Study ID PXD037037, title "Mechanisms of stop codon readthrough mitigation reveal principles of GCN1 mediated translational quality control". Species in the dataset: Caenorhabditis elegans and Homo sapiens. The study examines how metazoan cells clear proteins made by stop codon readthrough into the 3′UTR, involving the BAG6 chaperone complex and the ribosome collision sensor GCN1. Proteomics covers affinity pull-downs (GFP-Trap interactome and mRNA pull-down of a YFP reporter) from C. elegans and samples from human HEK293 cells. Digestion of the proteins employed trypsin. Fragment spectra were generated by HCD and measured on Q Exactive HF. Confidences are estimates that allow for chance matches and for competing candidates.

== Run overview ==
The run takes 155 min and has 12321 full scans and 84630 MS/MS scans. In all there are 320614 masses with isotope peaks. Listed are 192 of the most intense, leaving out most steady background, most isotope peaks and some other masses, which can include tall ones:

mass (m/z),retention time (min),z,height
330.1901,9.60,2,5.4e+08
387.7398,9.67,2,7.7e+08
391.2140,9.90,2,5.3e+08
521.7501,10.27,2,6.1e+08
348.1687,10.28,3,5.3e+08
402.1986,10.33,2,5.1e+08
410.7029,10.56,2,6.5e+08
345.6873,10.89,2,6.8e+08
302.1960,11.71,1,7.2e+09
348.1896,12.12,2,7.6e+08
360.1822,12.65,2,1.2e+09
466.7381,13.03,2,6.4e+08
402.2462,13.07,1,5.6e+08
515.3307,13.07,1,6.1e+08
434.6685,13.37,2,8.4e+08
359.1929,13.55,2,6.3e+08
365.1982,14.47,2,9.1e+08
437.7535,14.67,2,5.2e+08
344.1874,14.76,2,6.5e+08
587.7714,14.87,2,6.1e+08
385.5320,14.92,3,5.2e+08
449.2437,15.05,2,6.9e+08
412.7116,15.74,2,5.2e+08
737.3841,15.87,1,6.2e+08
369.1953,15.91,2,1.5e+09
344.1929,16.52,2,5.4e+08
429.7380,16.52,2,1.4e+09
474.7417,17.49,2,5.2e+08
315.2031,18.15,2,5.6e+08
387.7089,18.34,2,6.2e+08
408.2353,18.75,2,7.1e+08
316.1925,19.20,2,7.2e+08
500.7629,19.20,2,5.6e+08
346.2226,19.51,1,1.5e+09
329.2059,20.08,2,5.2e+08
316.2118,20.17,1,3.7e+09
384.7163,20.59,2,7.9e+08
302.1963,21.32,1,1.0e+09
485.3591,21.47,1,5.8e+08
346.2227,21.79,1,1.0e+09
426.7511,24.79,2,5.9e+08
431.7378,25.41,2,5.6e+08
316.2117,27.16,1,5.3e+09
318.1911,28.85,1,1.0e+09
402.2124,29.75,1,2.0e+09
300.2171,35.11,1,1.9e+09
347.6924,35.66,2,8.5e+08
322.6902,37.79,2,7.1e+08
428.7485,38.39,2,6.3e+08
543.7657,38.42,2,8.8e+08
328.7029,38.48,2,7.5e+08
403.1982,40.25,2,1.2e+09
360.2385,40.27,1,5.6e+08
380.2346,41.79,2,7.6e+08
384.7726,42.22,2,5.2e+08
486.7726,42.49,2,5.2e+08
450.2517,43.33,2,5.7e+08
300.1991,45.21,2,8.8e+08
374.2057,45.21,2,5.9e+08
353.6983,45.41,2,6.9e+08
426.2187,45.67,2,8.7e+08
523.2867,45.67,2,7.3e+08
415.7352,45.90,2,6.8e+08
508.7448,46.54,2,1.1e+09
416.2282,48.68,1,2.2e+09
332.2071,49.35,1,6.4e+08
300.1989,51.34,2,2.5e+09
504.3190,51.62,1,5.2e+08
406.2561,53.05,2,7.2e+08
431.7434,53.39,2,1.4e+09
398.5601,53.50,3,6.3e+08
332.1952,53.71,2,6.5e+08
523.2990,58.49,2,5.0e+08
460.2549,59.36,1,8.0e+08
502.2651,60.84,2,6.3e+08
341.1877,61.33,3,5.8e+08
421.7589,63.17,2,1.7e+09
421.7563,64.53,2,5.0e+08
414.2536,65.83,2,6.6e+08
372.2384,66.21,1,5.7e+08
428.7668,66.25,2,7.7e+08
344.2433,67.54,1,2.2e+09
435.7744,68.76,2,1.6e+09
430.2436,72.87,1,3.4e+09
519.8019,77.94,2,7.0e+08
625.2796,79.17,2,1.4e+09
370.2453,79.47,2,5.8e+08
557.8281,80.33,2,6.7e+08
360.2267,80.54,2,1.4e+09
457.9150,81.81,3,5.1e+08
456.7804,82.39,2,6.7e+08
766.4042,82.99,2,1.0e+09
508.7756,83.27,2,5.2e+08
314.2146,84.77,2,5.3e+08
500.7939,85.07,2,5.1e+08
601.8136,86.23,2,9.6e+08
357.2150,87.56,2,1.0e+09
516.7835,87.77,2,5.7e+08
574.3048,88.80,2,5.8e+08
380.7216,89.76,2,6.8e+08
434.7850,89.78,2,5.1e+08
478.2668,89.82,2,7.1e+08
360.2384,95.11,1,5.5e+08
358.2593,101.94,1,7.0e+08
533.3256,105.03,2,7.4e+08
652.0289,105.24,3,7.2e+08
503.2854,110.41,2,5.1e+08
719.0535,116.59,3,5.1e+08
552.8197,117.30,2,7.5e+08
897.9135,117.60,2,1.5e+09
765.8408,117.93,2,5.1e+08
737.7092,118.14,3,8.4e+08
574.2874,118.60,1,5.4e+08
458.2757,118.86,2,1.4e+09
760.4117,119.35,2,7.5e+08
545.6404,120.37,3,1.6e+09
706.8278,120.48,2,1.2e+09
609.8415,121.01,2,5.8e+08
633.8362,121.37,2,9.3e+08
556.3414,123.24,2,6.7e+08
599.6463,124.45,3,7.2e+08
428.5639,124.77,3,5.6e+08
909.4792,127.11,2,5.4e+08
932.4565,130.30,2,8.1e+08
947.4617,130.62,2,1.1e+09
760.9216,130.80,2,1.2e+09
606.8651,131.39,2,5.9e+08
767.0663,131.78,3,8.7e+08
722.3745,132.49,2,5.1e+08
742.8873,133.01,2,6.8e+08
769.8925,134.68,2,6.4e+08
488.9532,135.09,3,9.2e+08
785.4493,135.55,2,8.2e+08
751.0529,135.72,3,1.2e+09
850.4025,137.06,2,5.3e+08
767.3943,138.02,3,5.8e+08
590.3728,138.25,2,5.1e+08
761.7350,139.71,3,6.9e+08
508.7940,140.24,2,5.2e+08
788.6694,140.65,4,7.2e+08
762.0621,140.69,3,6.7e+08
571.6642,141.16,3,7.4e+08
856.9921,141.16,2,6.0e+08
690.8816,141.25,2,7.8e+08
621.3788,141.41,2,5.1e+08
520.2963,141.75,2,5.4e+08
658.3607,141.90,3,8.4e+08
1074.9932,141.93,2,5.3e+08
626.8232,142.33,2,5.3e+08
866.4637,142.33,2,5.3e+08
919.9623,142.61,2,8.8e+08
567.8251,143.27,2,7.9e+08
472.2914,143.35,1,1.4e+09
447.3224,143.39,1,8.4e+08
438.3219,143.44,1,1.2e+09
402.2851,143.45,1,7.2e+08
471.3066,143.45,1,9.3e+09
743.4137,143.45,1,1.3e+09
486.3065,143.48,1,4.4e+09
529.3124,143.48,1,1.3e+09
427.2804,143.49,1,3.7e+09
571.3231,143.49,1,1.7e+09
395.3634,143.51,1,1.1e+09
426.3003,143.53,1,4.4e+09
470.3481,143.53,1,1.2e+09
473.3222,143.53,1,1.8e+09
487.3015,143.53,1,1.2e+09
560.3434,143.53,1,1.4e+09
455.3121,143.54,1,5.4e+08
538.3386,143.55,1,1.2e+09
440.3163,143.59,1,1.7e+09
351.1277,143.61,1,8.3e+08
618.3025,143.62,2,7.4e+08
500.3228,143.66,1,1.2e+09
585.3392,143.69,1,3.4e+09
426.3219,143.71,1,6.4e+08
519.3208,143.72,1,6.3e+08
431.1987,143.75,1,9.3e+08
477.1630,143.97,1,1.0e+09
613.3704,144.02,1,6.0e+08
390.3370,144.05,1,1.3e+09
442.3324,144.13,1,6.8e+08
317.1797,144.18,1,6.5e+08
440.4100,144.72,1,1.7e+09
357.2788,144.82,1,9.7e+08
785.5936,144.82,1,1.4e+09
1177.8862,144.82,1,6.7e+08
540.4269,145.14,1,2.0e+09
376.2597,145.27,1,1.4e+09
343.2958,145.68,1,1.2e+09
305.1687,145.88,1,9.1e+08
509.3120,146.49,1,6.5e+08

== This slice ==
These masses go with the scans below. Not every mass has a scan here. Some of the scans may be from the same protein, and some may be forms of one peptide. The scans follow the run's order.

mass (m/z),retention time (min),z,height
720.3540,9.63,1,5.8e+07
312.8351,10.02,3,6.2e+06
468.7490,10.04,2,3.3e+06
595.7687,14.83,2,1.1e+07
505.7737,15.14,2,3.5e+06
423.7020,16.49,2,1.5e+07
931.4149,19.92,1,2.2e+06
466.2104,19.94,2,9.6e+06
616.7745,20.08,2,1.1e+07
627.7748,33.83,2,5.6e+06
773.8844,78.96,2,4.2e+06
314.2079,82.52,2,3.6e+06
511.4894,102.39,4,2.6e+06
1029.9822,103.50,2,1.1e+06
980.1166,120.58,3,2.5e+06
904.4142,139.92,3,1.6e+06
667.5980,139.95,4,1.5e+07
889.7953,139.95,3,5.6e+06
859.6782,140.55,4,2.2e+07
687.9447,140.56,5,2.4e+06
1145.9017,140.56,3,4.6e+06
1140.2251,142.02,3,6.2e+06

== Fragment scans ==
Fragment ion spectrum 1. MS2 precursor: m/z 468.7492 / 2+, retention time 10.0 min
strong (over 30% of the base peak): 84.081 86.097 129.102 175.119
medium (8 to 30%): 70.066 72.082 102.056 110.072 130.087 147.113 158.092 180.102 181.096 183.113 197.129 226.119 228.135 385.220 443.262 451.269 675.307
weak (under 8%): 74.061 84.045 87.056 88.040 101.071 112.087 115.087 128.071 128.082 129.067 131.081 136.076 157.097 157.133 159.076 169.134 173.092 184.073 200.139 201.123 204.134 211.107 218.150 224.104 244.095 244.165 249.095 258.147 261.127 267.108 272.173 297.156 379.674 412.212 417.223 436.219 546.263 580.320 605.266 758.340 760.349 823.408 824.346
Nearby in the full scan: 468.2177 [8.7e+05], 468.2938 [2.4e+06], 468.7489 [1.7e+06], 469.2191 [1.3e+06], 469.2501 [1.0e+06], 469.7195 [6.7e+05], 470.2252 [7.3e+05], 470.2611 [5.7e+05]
Match: LNEHPQAK, probability 0.99
Protein: Lysine-specific histone demethylase 1 (spr-5, Q9XWP6)
Assignments: [(147.113, "y1"), (218.150, "y2"), (443.262, "y4"), (580.320, "y5"), (823.408, "y7"), (412.212, "y7(2+)"), (228.135, "b2"), (129.102, "y1-H2O"), (130.087, "y1-NH3"), (201.123, "y2-NH3"), (211.107, "b2-NH3"), (200.139, "a2"), (297.156, "int. PQA"), (70.066, "Imm-P"), (84.045, "Imm-E-H2O"), (84.081, "Imm-K-NH3"), (86.097, "Imm-L/I"), (87.056, "Imm-N"), (101.071, "Imm-Q"), (102.056, "Imm-E"), (110.072, "Imm-H")]

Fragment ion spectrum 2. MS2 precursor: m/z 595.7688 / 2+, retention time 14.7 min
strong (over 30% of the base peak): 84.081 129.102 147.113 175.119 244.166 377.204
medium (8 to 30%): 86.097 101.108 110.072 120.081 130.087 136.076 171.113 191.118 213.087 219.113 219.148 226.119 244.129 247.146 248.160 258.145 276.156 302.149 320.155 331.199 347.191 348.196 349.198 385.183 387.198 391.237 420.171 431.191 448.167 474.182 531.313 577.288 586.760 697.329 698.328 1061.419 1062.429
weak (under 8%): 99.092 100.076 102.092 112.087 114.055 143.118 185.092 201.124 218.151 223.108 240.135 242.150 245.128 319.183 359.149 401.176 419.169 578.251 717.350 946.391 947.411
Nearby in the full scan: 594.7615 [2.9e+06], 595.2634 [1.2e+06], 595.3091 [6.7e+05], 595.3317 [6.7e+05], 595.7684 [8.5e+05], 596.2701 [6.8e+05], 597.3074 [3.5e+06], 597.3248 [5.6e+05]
Match: no confident match

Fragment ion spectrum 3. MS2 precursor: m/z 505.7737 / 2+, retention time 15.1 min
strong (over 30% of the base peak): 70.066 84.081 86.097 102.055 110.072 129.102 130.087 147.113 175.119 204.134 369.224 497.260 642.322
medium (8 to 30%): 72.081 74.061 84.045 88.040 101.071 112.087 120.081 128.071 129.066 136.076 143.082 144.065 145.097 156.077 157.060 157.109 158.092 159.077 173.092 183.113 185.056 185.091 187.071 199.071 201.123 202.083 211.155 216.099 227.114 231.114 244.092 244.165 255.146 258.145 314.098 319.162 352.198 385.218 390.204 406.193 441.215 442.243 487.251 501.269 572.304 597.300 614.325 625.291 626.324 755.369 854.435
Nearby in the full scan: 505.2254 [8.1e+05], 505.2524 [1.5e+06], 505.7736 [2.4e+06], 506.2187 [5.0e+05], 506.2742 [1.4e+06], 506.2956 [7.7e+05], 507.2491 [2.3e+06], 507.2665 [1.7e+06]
Match: RVEAGEPPR, probability 0.99
Protein: adenosine deaminase (adah-1, H2KYI5)
Assignments: [(175.119, "y1"), (369.224, "y3"), (626.324, "y6"), (755.369, "y7"), (854.435, "y8"), (385.218, "b3"), (642.322, "b6"), (157.109, "y1-H2O"), (158.092, "y1-NH3"), (255.146, "y2-NH3"), (352.198, "y3-NH3"), (625.291, "b6-NH3"), (614.325, "a6"), (497.260, "p-NH3(2+)"), (70.066, "Imm-P"), (72.081, "Imm-V"), (84.045, "Imm-E-H2O"), (102.055, "Imm-E"), (112.087, "Imm-R-NH3")]

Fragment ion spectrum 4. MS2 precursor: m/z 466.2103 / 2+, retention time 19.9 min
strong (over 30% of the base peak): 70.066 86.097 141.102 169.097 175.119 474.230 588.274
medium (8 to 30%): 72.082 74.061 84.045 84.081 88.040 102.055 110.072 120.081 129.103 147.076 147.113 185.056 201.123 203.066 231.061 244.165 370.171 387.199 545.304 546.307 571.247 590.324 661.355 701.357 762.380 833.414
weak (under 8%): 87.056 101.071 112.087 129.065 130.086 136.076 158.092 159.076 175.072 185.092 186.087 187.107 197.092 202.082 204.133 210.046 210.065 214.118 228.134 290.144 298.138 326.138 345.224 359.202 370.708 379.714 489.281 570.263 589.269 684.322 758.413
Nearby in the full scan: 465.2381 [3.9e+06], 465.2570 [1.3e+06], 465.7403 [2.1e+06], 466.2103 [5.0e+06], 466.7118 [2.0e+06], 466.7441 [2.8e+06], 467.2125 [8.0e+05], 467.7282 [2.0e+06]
Match: DDLNSPDR, probability 0.99
Protein: Secreted protein (perm-2, O44145)
Assignments: [(175.119, "y1"), (290.144, "y2"), (387.199, "y3"), (474.230, "y4"), (588.274, "y5"), (701.357, "y6"), (231.061, "b2"), (158.092, "y1-NH3"), (370.171, "y3-NH3"), (570.263, "y5-H2O"), (571.247, "y5-NH3"), (326.138, "b3-H2O"), (88.040, "a1"), (203.066, "a2"), (185.092, "int. SP"), (202.082, "int. NS"), (228.134, "int. LN"), (70.066, "Imm-P"), (86.097, "Imm-L/I"), (87.056, "Imm-N"), (112.087, "Imm-R-NH3")]

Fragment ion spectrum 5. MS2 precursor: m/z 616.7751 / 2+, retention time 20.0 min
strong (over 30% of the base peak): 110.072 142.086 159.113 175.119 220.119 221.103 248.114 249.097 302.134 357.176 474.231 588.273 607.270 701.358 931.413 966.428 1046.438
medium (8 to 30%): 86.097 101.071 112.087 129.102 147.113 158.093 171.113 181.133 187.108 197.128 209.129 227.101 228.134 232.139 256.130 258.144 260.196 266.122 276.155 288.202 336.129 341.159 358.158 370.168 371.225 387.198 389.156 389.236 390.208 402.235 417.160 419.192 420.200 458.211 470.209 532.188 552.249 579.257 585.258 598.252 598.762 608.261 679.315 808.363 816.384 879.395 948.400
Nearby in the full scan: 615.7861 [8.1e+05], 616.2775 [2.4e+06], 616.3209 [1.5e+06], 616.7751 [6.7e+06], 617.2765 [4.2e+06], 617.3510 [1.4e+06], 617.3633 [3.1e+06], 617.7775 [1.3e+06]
Compared with scan 4, the neutral mass is about 301.13 Da heavier. The peaks in common include that scan's y1, y3, y4, y5 and y6. Moved by the same mass: that scan's b2 to 532.188 (b4 here).
Match: K(+58.01)DDDLNSPDR, probability 0.75 or something unlisted, probability 0.25
Protein: Secreted protein (perm-2, O44145), if the peptide is right
Assignments: [(175.119, "y1"), (387.198, "y3"), (474.231, "y4"), (588.273, "y5"), (701.358, "y6"), (816.384, "y7"), (931.413, "y8"), (1046.438, "y9"), (302.134, "b2"), (417.160, "b3"), (532.188, "b4"), (158.093, "y1-NH3"), (370.168, "y3-NH3"), (159.113, "a1"), (608.261, "p-NH3(2+)"), (86.097, "Imm-L/I"), (112.087, "Imm-R-NH3")]

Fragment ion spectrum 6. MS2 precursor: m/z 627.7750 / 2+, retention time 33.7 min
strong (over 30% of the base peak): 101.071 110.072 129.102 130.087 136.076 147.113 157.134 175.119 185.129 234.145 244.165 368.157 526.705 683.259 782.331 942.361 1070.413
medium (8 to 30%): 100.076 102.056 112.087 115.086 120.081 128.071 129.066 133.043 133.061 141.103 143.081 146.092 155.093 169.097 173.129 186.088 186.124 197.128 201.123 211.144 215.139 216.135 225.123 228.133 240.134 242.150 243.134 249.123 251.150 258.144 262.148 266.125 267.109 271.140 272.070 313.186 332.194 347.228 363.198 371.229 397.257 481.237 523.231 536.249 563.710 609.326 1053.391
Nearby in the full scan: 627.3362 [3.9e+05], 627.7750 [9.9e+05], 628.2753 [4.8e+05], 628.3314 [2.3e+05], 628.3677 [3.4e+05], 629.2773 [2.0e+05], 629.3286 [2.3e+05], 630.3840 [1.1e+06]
Match: ALQC(+57.02)VC(+57.02)C(+57.02)TSR, probability 0.99
Protein: Secreted protein (perm-2, O44145)
Assignments: [(175.119, "y1"), (262.148, "y2"), (363.198, "y3"), (523.231, "y4"), (683.259, "y5"), (782.331, "y6"), (942.361, "y7"), (1070.413, "y8"), (185.129, "b2"), (313.186, "b3"), (1053.391, "y8-NH3"), (526.705, "y8-H2O(2+)"), (157.134, "a2"), (101.071, "Imm-Q"), (112.087, "Imm-R-NH3"), (133.043, "Imm-C(cam)")]

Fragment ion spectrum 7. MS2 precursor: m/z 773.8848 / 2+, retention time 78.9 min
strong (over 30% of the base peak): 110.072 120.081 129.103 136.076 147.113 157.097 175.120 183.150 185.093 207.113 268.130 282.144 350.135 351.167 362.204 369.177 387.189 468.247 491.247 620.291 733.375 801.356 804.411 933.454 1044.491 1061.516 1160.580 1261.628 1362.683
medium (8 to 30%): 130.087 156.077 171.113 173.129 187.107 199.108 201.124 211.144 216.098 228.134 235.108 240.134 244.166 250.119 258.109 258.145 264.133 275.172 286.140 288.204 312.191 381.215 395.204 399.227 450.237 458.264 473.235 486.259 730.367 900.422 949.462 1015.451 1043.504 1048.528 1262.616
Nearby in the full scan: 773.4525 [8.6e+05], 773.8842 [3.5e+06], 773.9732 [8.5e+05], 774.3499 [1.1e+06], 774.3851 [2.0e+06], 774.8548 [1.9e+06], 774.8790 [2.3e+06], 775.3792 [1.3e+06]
Match: SPTTVQEALEESQK, probability 0.99
Protein: SEC7 domain-containing protein (agef-1, G5EFH7)
Assignments: [(147.113, "y1"), (275.172, "y2"), (362.204, "y3"), (491.247, "y4"), (620.291, "y5"), (733.375, "y6"), (804.411, "y7"), (933.454, "y8"), (1061.516, "y9"), (1160.580, "y10"), (1261.628, "y11"), (1362.683, "y12"), (730.367, "y13(2+)"), (185.093, "b2"), (286.140, "b3"), (387.189, "b4"), (486.259, "b5"), (129.103, "y1-H2O"), (130.087, "y1-NH3"), (473.235, "y4-H2O"), (1043.504, "y9-H2O"), (1044.491, "y9-NH3"), (268.130, "b3-H2O"), (369.177, "b4-H2O"), (468.247, "b5-H2O"), (157.097, "a2"), (258.145, "a3"), (458.264, "a5"), (171.113, "int. PT-CO"), (173.129, "int. TV-CO"), (199.108, "int. PT"), (201.124, "int. TV"), (216.098, "int. SQ"), (228.134, "int. VQ"), (258.109, "int. QE"), (399.227, "int. PTTV")]

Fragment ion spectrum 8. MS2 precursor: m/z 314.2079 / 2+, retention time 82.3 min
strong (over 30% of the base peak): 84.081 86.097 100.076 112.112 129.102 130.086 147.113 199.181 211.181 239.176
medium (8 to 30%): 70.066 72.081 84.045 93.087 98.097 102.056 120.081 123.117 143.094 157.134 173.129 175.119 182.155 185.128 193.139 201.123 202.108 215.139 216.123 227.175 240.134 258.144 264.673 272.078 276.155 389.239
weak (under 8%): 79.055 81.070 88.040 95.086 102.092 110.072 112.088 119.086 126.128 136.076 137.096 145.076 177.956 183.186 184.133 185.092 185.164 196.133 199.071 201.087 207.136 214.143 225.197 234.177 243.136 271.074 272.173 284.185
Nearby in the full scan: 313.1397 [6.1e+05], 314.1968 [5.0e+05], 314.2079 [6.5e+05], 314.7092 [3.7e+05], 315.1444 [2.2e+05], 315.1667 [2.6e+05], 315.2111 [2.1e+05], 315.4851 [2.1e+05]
Match: unknown

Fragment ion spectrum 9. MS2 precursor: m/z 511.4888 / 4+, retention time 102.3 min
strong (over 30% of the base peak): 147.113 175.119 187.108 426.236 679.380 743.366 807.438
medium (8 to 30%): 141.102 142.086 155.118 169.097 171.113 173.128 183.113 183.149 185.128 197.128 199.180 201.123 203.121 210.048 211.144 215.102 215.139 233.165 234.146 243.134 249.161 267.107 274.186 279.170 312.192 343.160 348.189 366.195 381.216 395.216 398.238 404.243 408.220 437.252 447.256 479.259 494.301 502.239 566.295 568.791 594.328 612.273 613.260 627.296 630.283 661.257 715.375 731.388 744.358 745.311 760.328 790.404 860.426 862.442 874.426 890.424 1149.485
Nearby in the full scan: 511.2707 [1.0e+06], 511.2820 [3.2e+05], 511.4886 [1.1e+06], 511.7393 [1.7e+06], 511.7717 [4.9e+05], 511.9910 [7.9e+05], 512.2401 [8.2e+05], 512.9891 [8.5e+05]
Match: VMRDEEM(+15.99)YLEHFVNSK, probability 0.99
Protein: adenosine deaminase (adah-1, H2KYI5)
Assignments: [(147.113, "y1"), (234.146, "y2"), (348.189, "y3"), (447.256, "y4"), (594.328, "y5"), (731.388, "y6"), (366.195, "y6(2+)"), (860.426, "y7"), (568.791, "y9(2+)"), (502.239, "b4"), (760.328, "b6"), (203.121, "a2")]

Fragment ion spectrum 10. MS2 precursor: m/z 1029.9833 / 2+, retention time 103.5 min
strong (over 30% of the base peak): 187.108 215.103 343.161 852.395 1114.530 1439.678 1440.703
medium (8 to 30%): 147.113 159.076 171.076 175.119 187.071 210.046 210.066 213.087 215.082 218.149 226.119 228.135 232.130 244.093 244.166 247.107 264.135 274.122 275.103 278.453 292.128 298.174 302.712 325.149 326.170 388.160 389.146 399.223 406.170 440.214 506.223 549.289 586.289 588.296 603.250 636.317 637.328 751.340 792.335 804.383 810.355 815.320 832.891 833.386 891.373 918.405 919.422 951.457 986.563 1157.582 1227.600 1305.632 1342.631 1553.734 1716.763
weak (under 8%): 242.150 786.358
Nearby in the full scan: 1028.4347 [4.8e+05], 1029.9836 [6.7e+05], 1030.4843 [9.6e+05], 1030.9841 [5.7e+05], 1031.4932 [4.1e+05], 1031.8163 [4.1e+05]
Match: DVQYNPDIYVTDSTTEAK, probability 0.99
Protein: Protein phosphatase fem-2 (fem-2, P49594)
Assignments: [(147.113, "y1"), (218.149, "y2"), (549.289, "y5"), (636.317, "y6"), (751.340, "y7"), (852.395, "y8"), (951.457, "y9"), (1114.530, "y10"), (1227.600, "y11"), (1342.631, "y12"), (1439.678, "y13"), (1553.734, "y14"), (1716.763, "y15"), (215.103, "b2"), (343.161, "b3"), (506.223, "b4"), (325.149, "b3-H2O"), (603.250, "b5-NH3"), (815.320, "b7-NH3"), (187.108, "a2"), (213.087, "int. PD"), (228.135, "int. VQ"), (264.135, "int. QY-CO"), (292.128, "int. QY"), (326.170, "int. PDI"), (406.170, "int. QYN"), (440.214, "int. NPDI")]

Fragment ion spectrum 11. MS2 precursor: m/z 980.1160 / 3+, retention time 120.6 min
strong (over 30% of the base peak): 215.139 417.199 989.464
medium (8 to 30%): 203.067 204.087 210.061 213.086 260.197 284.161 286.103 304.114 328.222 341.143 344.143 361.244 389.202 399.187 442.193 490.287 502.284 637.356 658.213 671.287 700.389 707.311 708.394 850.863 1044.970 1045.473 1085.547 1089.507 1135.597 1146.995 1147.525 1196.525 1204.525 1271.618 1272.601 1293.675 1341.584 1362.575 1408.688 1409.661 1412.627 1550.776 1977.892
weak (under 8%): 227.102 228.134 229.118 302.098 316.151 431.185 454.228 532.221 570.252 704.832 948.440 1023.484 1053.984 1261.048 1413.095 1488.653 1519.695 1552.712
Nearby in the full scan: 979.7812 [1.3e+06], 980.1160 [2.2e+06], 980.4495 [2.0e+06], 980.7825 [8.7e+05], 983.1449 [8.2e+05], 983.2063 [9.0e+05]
Match: ITSDIDDAEPSEQQHGETFEAFETLK selected as M+1, probability 0.99
Protein: SEC7 domain-containing protein (agef-1, G5EFH7)
Assignments: [(260.197, "y2"), (361.244, "y3"), (490.287, "y4"), (637.356, "y5"), (708.394, "y6"), (1085.547, "y9"), (1271.618, "y11"), (1408.688, "y12"), (704.832, "y12(2+)"), (989.464, "y17(2+)"), (1053.984, "y18(2+)"), (1089.507, "y19(2+)"), (1204.525, "y21(2+)"), (1412.627, "y25(2+)"), (215.139, "b2"), (417.199, "b4"), (1519.695, "y13-NH3"), (1044.970, "y18-H2O(2+)"), (1045.473, "y18-NH3(2+)"), (284.161, "b3-H2O"), (399.187, "b4-H2O"), (389.202, "a4"), (203.067, "int. SD"), (227.102, "int. EP"), (229.118, "int. DI"), (286.103, "int. TSD-H2O"), (302.098, "int. DDA"), (304.114, "int. TSD"), (316.151, "int. SDI"), (344.143, "int. DID"), (442.193, "int. PSEQ"), (570.252, "int. PSEQQ"), (707.311, "int. PSEQQH")]

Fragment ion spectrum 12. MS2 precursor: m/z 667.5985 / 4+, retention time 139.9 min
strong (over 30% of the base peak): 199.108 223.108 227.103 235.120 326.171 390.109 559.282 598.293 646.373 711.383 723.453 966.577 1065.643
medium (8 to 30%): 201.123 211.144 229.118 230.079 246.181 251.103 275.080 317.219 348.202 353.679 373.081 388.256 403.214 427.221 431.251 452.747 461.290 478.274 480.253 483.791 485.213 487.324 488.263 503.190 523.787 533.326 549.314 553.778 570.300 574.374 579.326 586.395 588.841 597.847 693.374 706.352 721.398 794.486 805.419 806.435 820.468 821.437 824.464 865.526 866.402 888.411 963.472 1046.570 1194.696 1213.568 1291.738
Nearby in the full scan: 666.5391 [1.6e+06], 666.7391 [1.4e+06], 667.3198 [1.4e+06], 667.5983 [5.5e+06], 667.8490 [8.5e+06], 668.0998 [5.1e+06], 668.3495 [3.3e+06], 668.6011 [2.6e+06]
Match: YSPHLLLC(+57.02)NDYPEVTAAHVVAAVK, probability 0.99
Protein: adenosine deaminase (adah-1, H2KYI5)
Assignments: [(246.181, "y2"), (317.219, "y3"), (388.256, "y4"), (487.324, "y5"), (586.395, "y6"), (723.453, "y7"), (794.486, "y8"), (865.526, "y9"), (966.577, "y10"), (483.791, "y10(2+)"), (1065.643, "y11"), (533.326, "y11(2+)"), (1194.696, "y12"), (597.847, "y12(2+)"), (1291.738, "y13"), (646.373, "y13(2+)"), (431.251, "y13(3+)"), (806.435, "y22(3+)"), (251.103, "b2"), (485.213, "b4"), (598.293, "b5"), (711.383, "b6"), (824.464, "b7"), (1213.568, "b10"), (588.841, "y12-H2O(2+)"), (693.374, "b6-H2O"), (223.108, "a2"), (570.300, "a5"), (199.108, "int. PE-CO"), (201.123, "int. VT"), (227.103, "int. PE"), (229.118, "int. EV"), (230.079, "int. ND"), (235.120, "int. PH"), (275.080, "int. C(+57.02)N"), (326.171, "int. PEV"), (348.202, "int. PHL"), (390.109, "int. C(+57.02)ND"), (427.221, "int. PEVT"), (461.290, "int. PHLL"), (503.190, "int. LC(+57.02)ND"), (574.374, "int. PHLLL")]

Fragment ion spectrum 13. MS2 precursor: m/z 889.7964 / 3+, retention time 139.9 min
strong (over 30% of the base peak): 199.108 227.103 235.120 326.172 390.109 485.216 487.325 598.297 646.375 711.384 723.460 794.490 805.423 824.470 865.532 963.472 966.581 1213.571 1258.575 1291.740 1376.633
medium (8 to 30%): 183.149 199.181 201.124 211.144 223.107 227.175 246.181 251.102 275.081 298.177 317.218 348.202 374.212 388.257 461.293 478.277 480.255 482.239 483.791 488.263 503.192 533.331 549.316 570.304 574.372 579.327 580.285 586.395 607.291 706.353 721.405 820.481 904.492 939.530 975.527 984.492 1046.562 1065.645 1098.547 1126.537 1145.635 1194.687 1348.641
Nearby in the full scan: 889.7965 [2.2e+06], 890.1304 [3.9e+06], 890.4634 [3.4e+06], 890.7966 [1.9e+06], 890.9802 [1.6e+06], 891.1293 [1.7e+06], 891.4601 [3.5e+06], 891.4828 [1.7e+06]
The same neutral mass as scan 12, at another charge and at about the same time. Shared peaks include that scan's y9, y10, y10(2+), y11, y11(2+), y12, y13 and y13(2+).
Match: YSPHLLLC(+57.02)NDYPEVTAAHVVAAVK, probability 0.99
Protein: adenosine deaminase (adah-1, H2KYI5)
Assignments: [(246.181, "y2"), (317.218, "y3"), (388.257, "y4"), (487.325, "y5"), (586.395, "y6"), (723.460, "y7"), (794.490, "y8"), (865.532, "y9"), (966.581, "y10"), (483.791, "y10(2+)"), (1065.645, "y11"), (533.331, "y11(2+)"), (1194.687, "y12"), (1291.740, "y13"), (646.375, "y13(2+)"), (251.102, "b2"), (485.216, "b4"), (598.297, "b5"), (711.384, "b6"), (824.470, "b7"), (984.492, "b8"), (1098.547, "b9"), (1213.571, "b10"), (607.291, "b10(2+)"), (1376.633, "b11"), (580.285, "b5-H2O"), (223.107, "a2"), (570.304, "a5"), (1348.641, "a11"), (199.108, "int. PE-CO"), (199.181, "int. LL-CO"), (201.124, "int. VT"), (227.103, "int. PE"), (227.175, "int. LL"), (235.120, "int. PH"), (275.081, "int. C(+57.02)N"), (326.172, "int. PEV"), (348.202, "int. PHL"), (390.109, "int. C(+57.02)ND"), (503.192, "int. LC(+57.02)ND"), (574.372, "int. PHLLL")]

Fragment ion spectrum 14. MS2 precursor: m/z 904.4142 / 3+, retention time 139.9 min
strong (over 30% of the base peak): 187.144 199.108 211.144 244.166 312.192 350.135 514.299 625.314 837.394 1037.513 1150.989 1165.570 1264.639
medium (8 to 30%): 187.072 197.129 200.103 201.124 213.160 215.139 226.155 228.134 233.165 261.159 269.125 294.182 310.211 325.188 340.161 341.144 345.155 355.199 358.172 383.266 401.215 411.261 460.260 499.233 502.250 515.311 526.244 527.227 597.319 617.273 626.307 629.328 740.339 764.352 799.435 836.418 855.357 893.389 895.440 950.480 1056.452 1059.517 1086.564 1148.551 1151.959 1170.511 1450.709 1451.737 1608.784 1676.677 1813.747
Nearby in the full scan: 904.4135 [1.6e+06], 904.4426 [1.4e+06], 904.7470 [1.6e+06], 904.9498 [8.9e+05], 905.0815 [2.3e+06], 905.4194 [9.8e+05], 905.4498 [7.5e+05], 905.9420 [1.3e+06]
Match: TPLVPLNYHDDFENYEFDEEPK, probability 0.99
Protein: Putative galactocerebrosidase (C29E4.10, Q95QT2)
Assignments: [(244.166, "y2"), (502.250, "y4"), (617.273, "y5"), (764.352, "y6"), (893.389, "y7"), (1056.452, "y8"), (1170.511, "y9"), (1676.677, "y13"), (1813.747, "y14"), (1150.989, "y18(2+)"), (199.108, "b2"), (312.192, "b3"), (411.261, "b4"), (226.155, "y2-H2O"), (355.199, "y3-H2O"), (294.182, "b3-H2O"), (383.266, "a4"), (310.211, "int. PLV"), (325.188, "int. PLN"), (625.314, "int. PLNYH"), (740.339, "int. PLNYHD")]

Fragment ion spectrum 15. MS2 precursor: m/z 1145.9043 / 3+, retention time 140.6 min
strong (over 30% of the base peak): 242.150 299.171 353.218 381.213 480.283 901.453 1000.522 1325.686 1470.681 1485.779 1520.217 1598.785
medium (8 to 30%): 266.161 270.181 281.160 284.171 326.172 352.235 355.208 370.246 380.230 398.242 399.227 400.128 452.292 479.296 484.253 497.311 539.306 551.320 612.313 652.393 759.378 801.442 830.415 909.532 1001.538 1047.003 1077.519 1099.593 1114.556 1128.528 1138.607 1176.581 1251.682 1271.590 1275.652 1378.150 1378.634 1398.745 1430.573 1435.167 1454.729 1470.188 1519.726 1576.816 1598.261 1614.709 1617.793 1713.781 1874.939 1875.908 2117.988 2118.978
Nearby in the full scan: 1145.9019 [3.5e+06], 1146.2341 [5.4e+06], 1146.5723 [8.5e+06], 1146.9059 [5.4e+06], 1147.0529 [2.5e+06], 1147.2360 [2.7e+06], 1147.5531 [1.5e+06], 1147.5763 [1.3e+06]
Match: QLGVVAIDVAGSAHGADEQYEPEVVAAFQEAHK, probability 0.99
Protein: adenosine deaminase (adah-1, H2KYI5)
Assignments: [(284.171, "y2"), (355.208, "y3"), (484.253, "y4"), (612.313, "y5"), (759.378, "y6"), (830.415, "y7"), (901.453, "y8"), (1000.522, "y9"), (1099.593, "y10"), (1325.686, "y12"), (1454.729, "y13"), (1617.793, "y14"), (2117.988, "y19"), (1378.150, "y26(2+)"), (1470.188, "y28(2+)"), (1519.726, "y29(2+)"), (242.150, "b2"), (299.171, "b3"), (398.242, "b4"), (497.311, "b5"), (266.161, "y2-H2O"), (281.160, "b3-H2O"), (380.230, "b4-H2O"), (381.213, "b4-NH3"), (479.296, "b5-H2O"), (480.283, "b5-NH3"), (551.320, "b6-NH3"), (1047.003, "b21-H2O(2+)"), (370.246, "a4"), (270.181, "int. LGV"), (326.172, "int. PEV"), (399.227, "int. VAID"), (1470.681, "y28(2+) iso1"), (1520.217, "y29(2+) iso1"), (2118.978, "y19 iso1")]

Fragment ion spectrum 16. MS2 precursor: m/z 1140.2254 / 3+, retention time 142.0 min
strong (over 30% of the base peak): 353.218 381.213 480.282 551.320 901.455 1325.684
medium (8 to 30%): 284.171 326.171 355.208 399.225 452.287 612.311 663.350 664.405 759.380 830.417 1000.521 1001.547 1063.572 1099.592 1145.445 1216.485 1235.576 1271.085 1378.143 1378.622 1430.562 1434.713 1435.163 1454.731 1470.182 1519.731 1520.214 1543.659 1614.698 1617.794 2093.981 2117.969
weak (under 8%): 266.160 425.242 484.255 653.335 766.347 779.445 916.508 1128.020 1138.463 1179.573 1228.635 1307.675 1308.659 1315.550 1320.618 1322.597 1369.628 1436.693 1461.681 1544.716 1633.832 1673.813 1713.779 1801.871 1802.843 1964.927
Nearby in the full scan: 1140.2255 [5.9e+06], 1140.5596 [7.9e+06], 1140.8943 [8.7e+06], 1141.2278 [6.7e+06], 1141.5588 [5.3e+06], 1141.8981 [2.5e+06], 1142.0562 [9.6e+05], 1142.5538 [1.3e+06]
Relative to scan 15, the neutral mass is about 17.04 Da lighter. Shared peaks include scan 15's y10, y12, y13, y14, y19, y26(2+), y28(2+) and y29(2+). Moved by the same mass: that scan's b4 to 381.213, b5 to 480.282.
Match: (-17.03)-QLGVVAIDVAGSAHGADEQYEPEVVAAFQEAHK, probability 0.99
Protein: adenosine deaminase (adah-1, H2KYI5)
Assignments: [(284.171, "y2"), (355.208, "y3"), (484.255, "y4"), (612.311, "y5"), (759.380, "y6"), (830.417, "y7"), (901.455, "y8"), (1000.521, "y9"), (1099.592, "y10"), (1228.635, "y11"), (1325.684, "y12"), (663.350, "y12(2+)"), (1454.731, "y13"), (1617.794, "y14"), (2117.969, "y19"), (1128.020, "y20(2+)"), (1235.576, "y23(2+)"), (1271.085, "y24(2+)"), (1320.618, "y25(2+)"), (1378.143, "y26(2+)"), (1470.182, "y28(2+)"), (1519.731, "y29(2+)"), (381.213, "b4"), (480.282, "b5"), (551.320, "b6"), (664.405, "b7"), (1673.813, "b18"), (1801.871, "b19"), (1964.927, "b20"), (2093.981, "b21"), (266.160, "y2-H2O"), (1307.675, "y12-H2O"), (1308.659, "y12-NH3"), (1369.628, "y26-NH3(2+)"), (1461.681, "y28-NH3(2+)"), (353.218, "a4"), (452.287, "a5"), (326.171, "int. PEV"), (399.225, "int. VAID"), (425.242, "int. PEVV")]

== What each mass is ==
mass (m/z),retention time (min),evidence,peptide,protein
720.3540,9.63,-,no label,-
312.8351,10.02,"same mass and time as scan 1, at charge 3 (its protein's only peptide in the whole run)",LNEHPQAK,spr-5 (rests on one peptide)
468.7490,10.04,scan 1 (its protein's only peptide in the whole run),LNEHPQAK,spr-5 (rests on one peptide)
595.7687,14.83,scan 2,no label,-
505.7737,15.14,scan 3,RVEAGEPPR,adah-1
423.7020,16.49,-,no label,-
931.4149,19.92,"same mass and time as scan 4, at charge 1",DDLNSPDR,perm-2
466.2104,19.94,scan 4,DDLNSPDR,perm-2
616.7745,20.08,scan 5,K(+58.01)DDDLNSPDR (uncertain),"perm-2, if the peptide is right"
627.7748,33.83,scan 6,ALQC(+57.02)VC(+57.02)C(+57.02)TSR,perm-2
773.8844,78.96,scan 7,SPTTVQEALEESQK,agef-1
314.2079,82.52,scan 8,no label,-
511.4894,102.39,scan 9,VMRDEEM(+15.99)YLEHFVNSK,adah-1
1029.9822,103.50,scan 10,DVQYNPDIYVTDSTTEAK,fem-2
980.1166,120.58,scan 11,ITSDIDDAEPSEQQHGETFEAFETLK selected as M+1,agef-1
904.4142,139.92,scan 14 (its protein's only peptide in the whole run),TPLVPLNYHDDFENYEFDEEPK,C29E4.10 (rests on one peptide)
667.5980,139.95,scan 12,YSPHLLLC(+57.02)NDYPEVTAAHVVAAVK,adah-1
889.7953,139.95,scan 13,YSPHLLLC(+57.02)NDYPEVTAAHVVAAVK,adah-1
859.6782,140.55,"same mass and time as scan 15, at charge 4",QLGVVAIDVAGSAHGADEQYEPEVVAAFQEAHK,adah-1
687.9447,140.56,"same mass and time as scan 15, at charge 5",QLGVVAIDVAGSAHGADEQYEPEVVAAFQEAHK,adah-1
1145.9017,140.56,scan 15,QLGVVAIDVAGSAHGADEQYEPEVVAAFQEAHK,adah-1
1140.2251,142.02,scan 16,(-17.03)-QLGVVAIDVAGSAHGADEQYEPEVVAAFQEAHK,adah-1

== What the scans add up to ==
- Scans 3, 9, 12, 13, 15 and 16: 4 peptides of adenosine deaminase (adah-1, H2KYI5). These scans cover residues 143-166, 207-239, 275-290 and 382-390 of its 391 residues.
- Scans 4 and 6: 2 peptides of Secreted protein (perm-2, O44145). These scans cover residues 184-201 of its 203 residues. Scan 5 may belong here too.
- Scans 7 and 11: 2 peptides of SEC7 domain-containing protein (agef-1, G5EFH7). These scans cover residues 486-511 and 1573-1586 of its 1594 residues.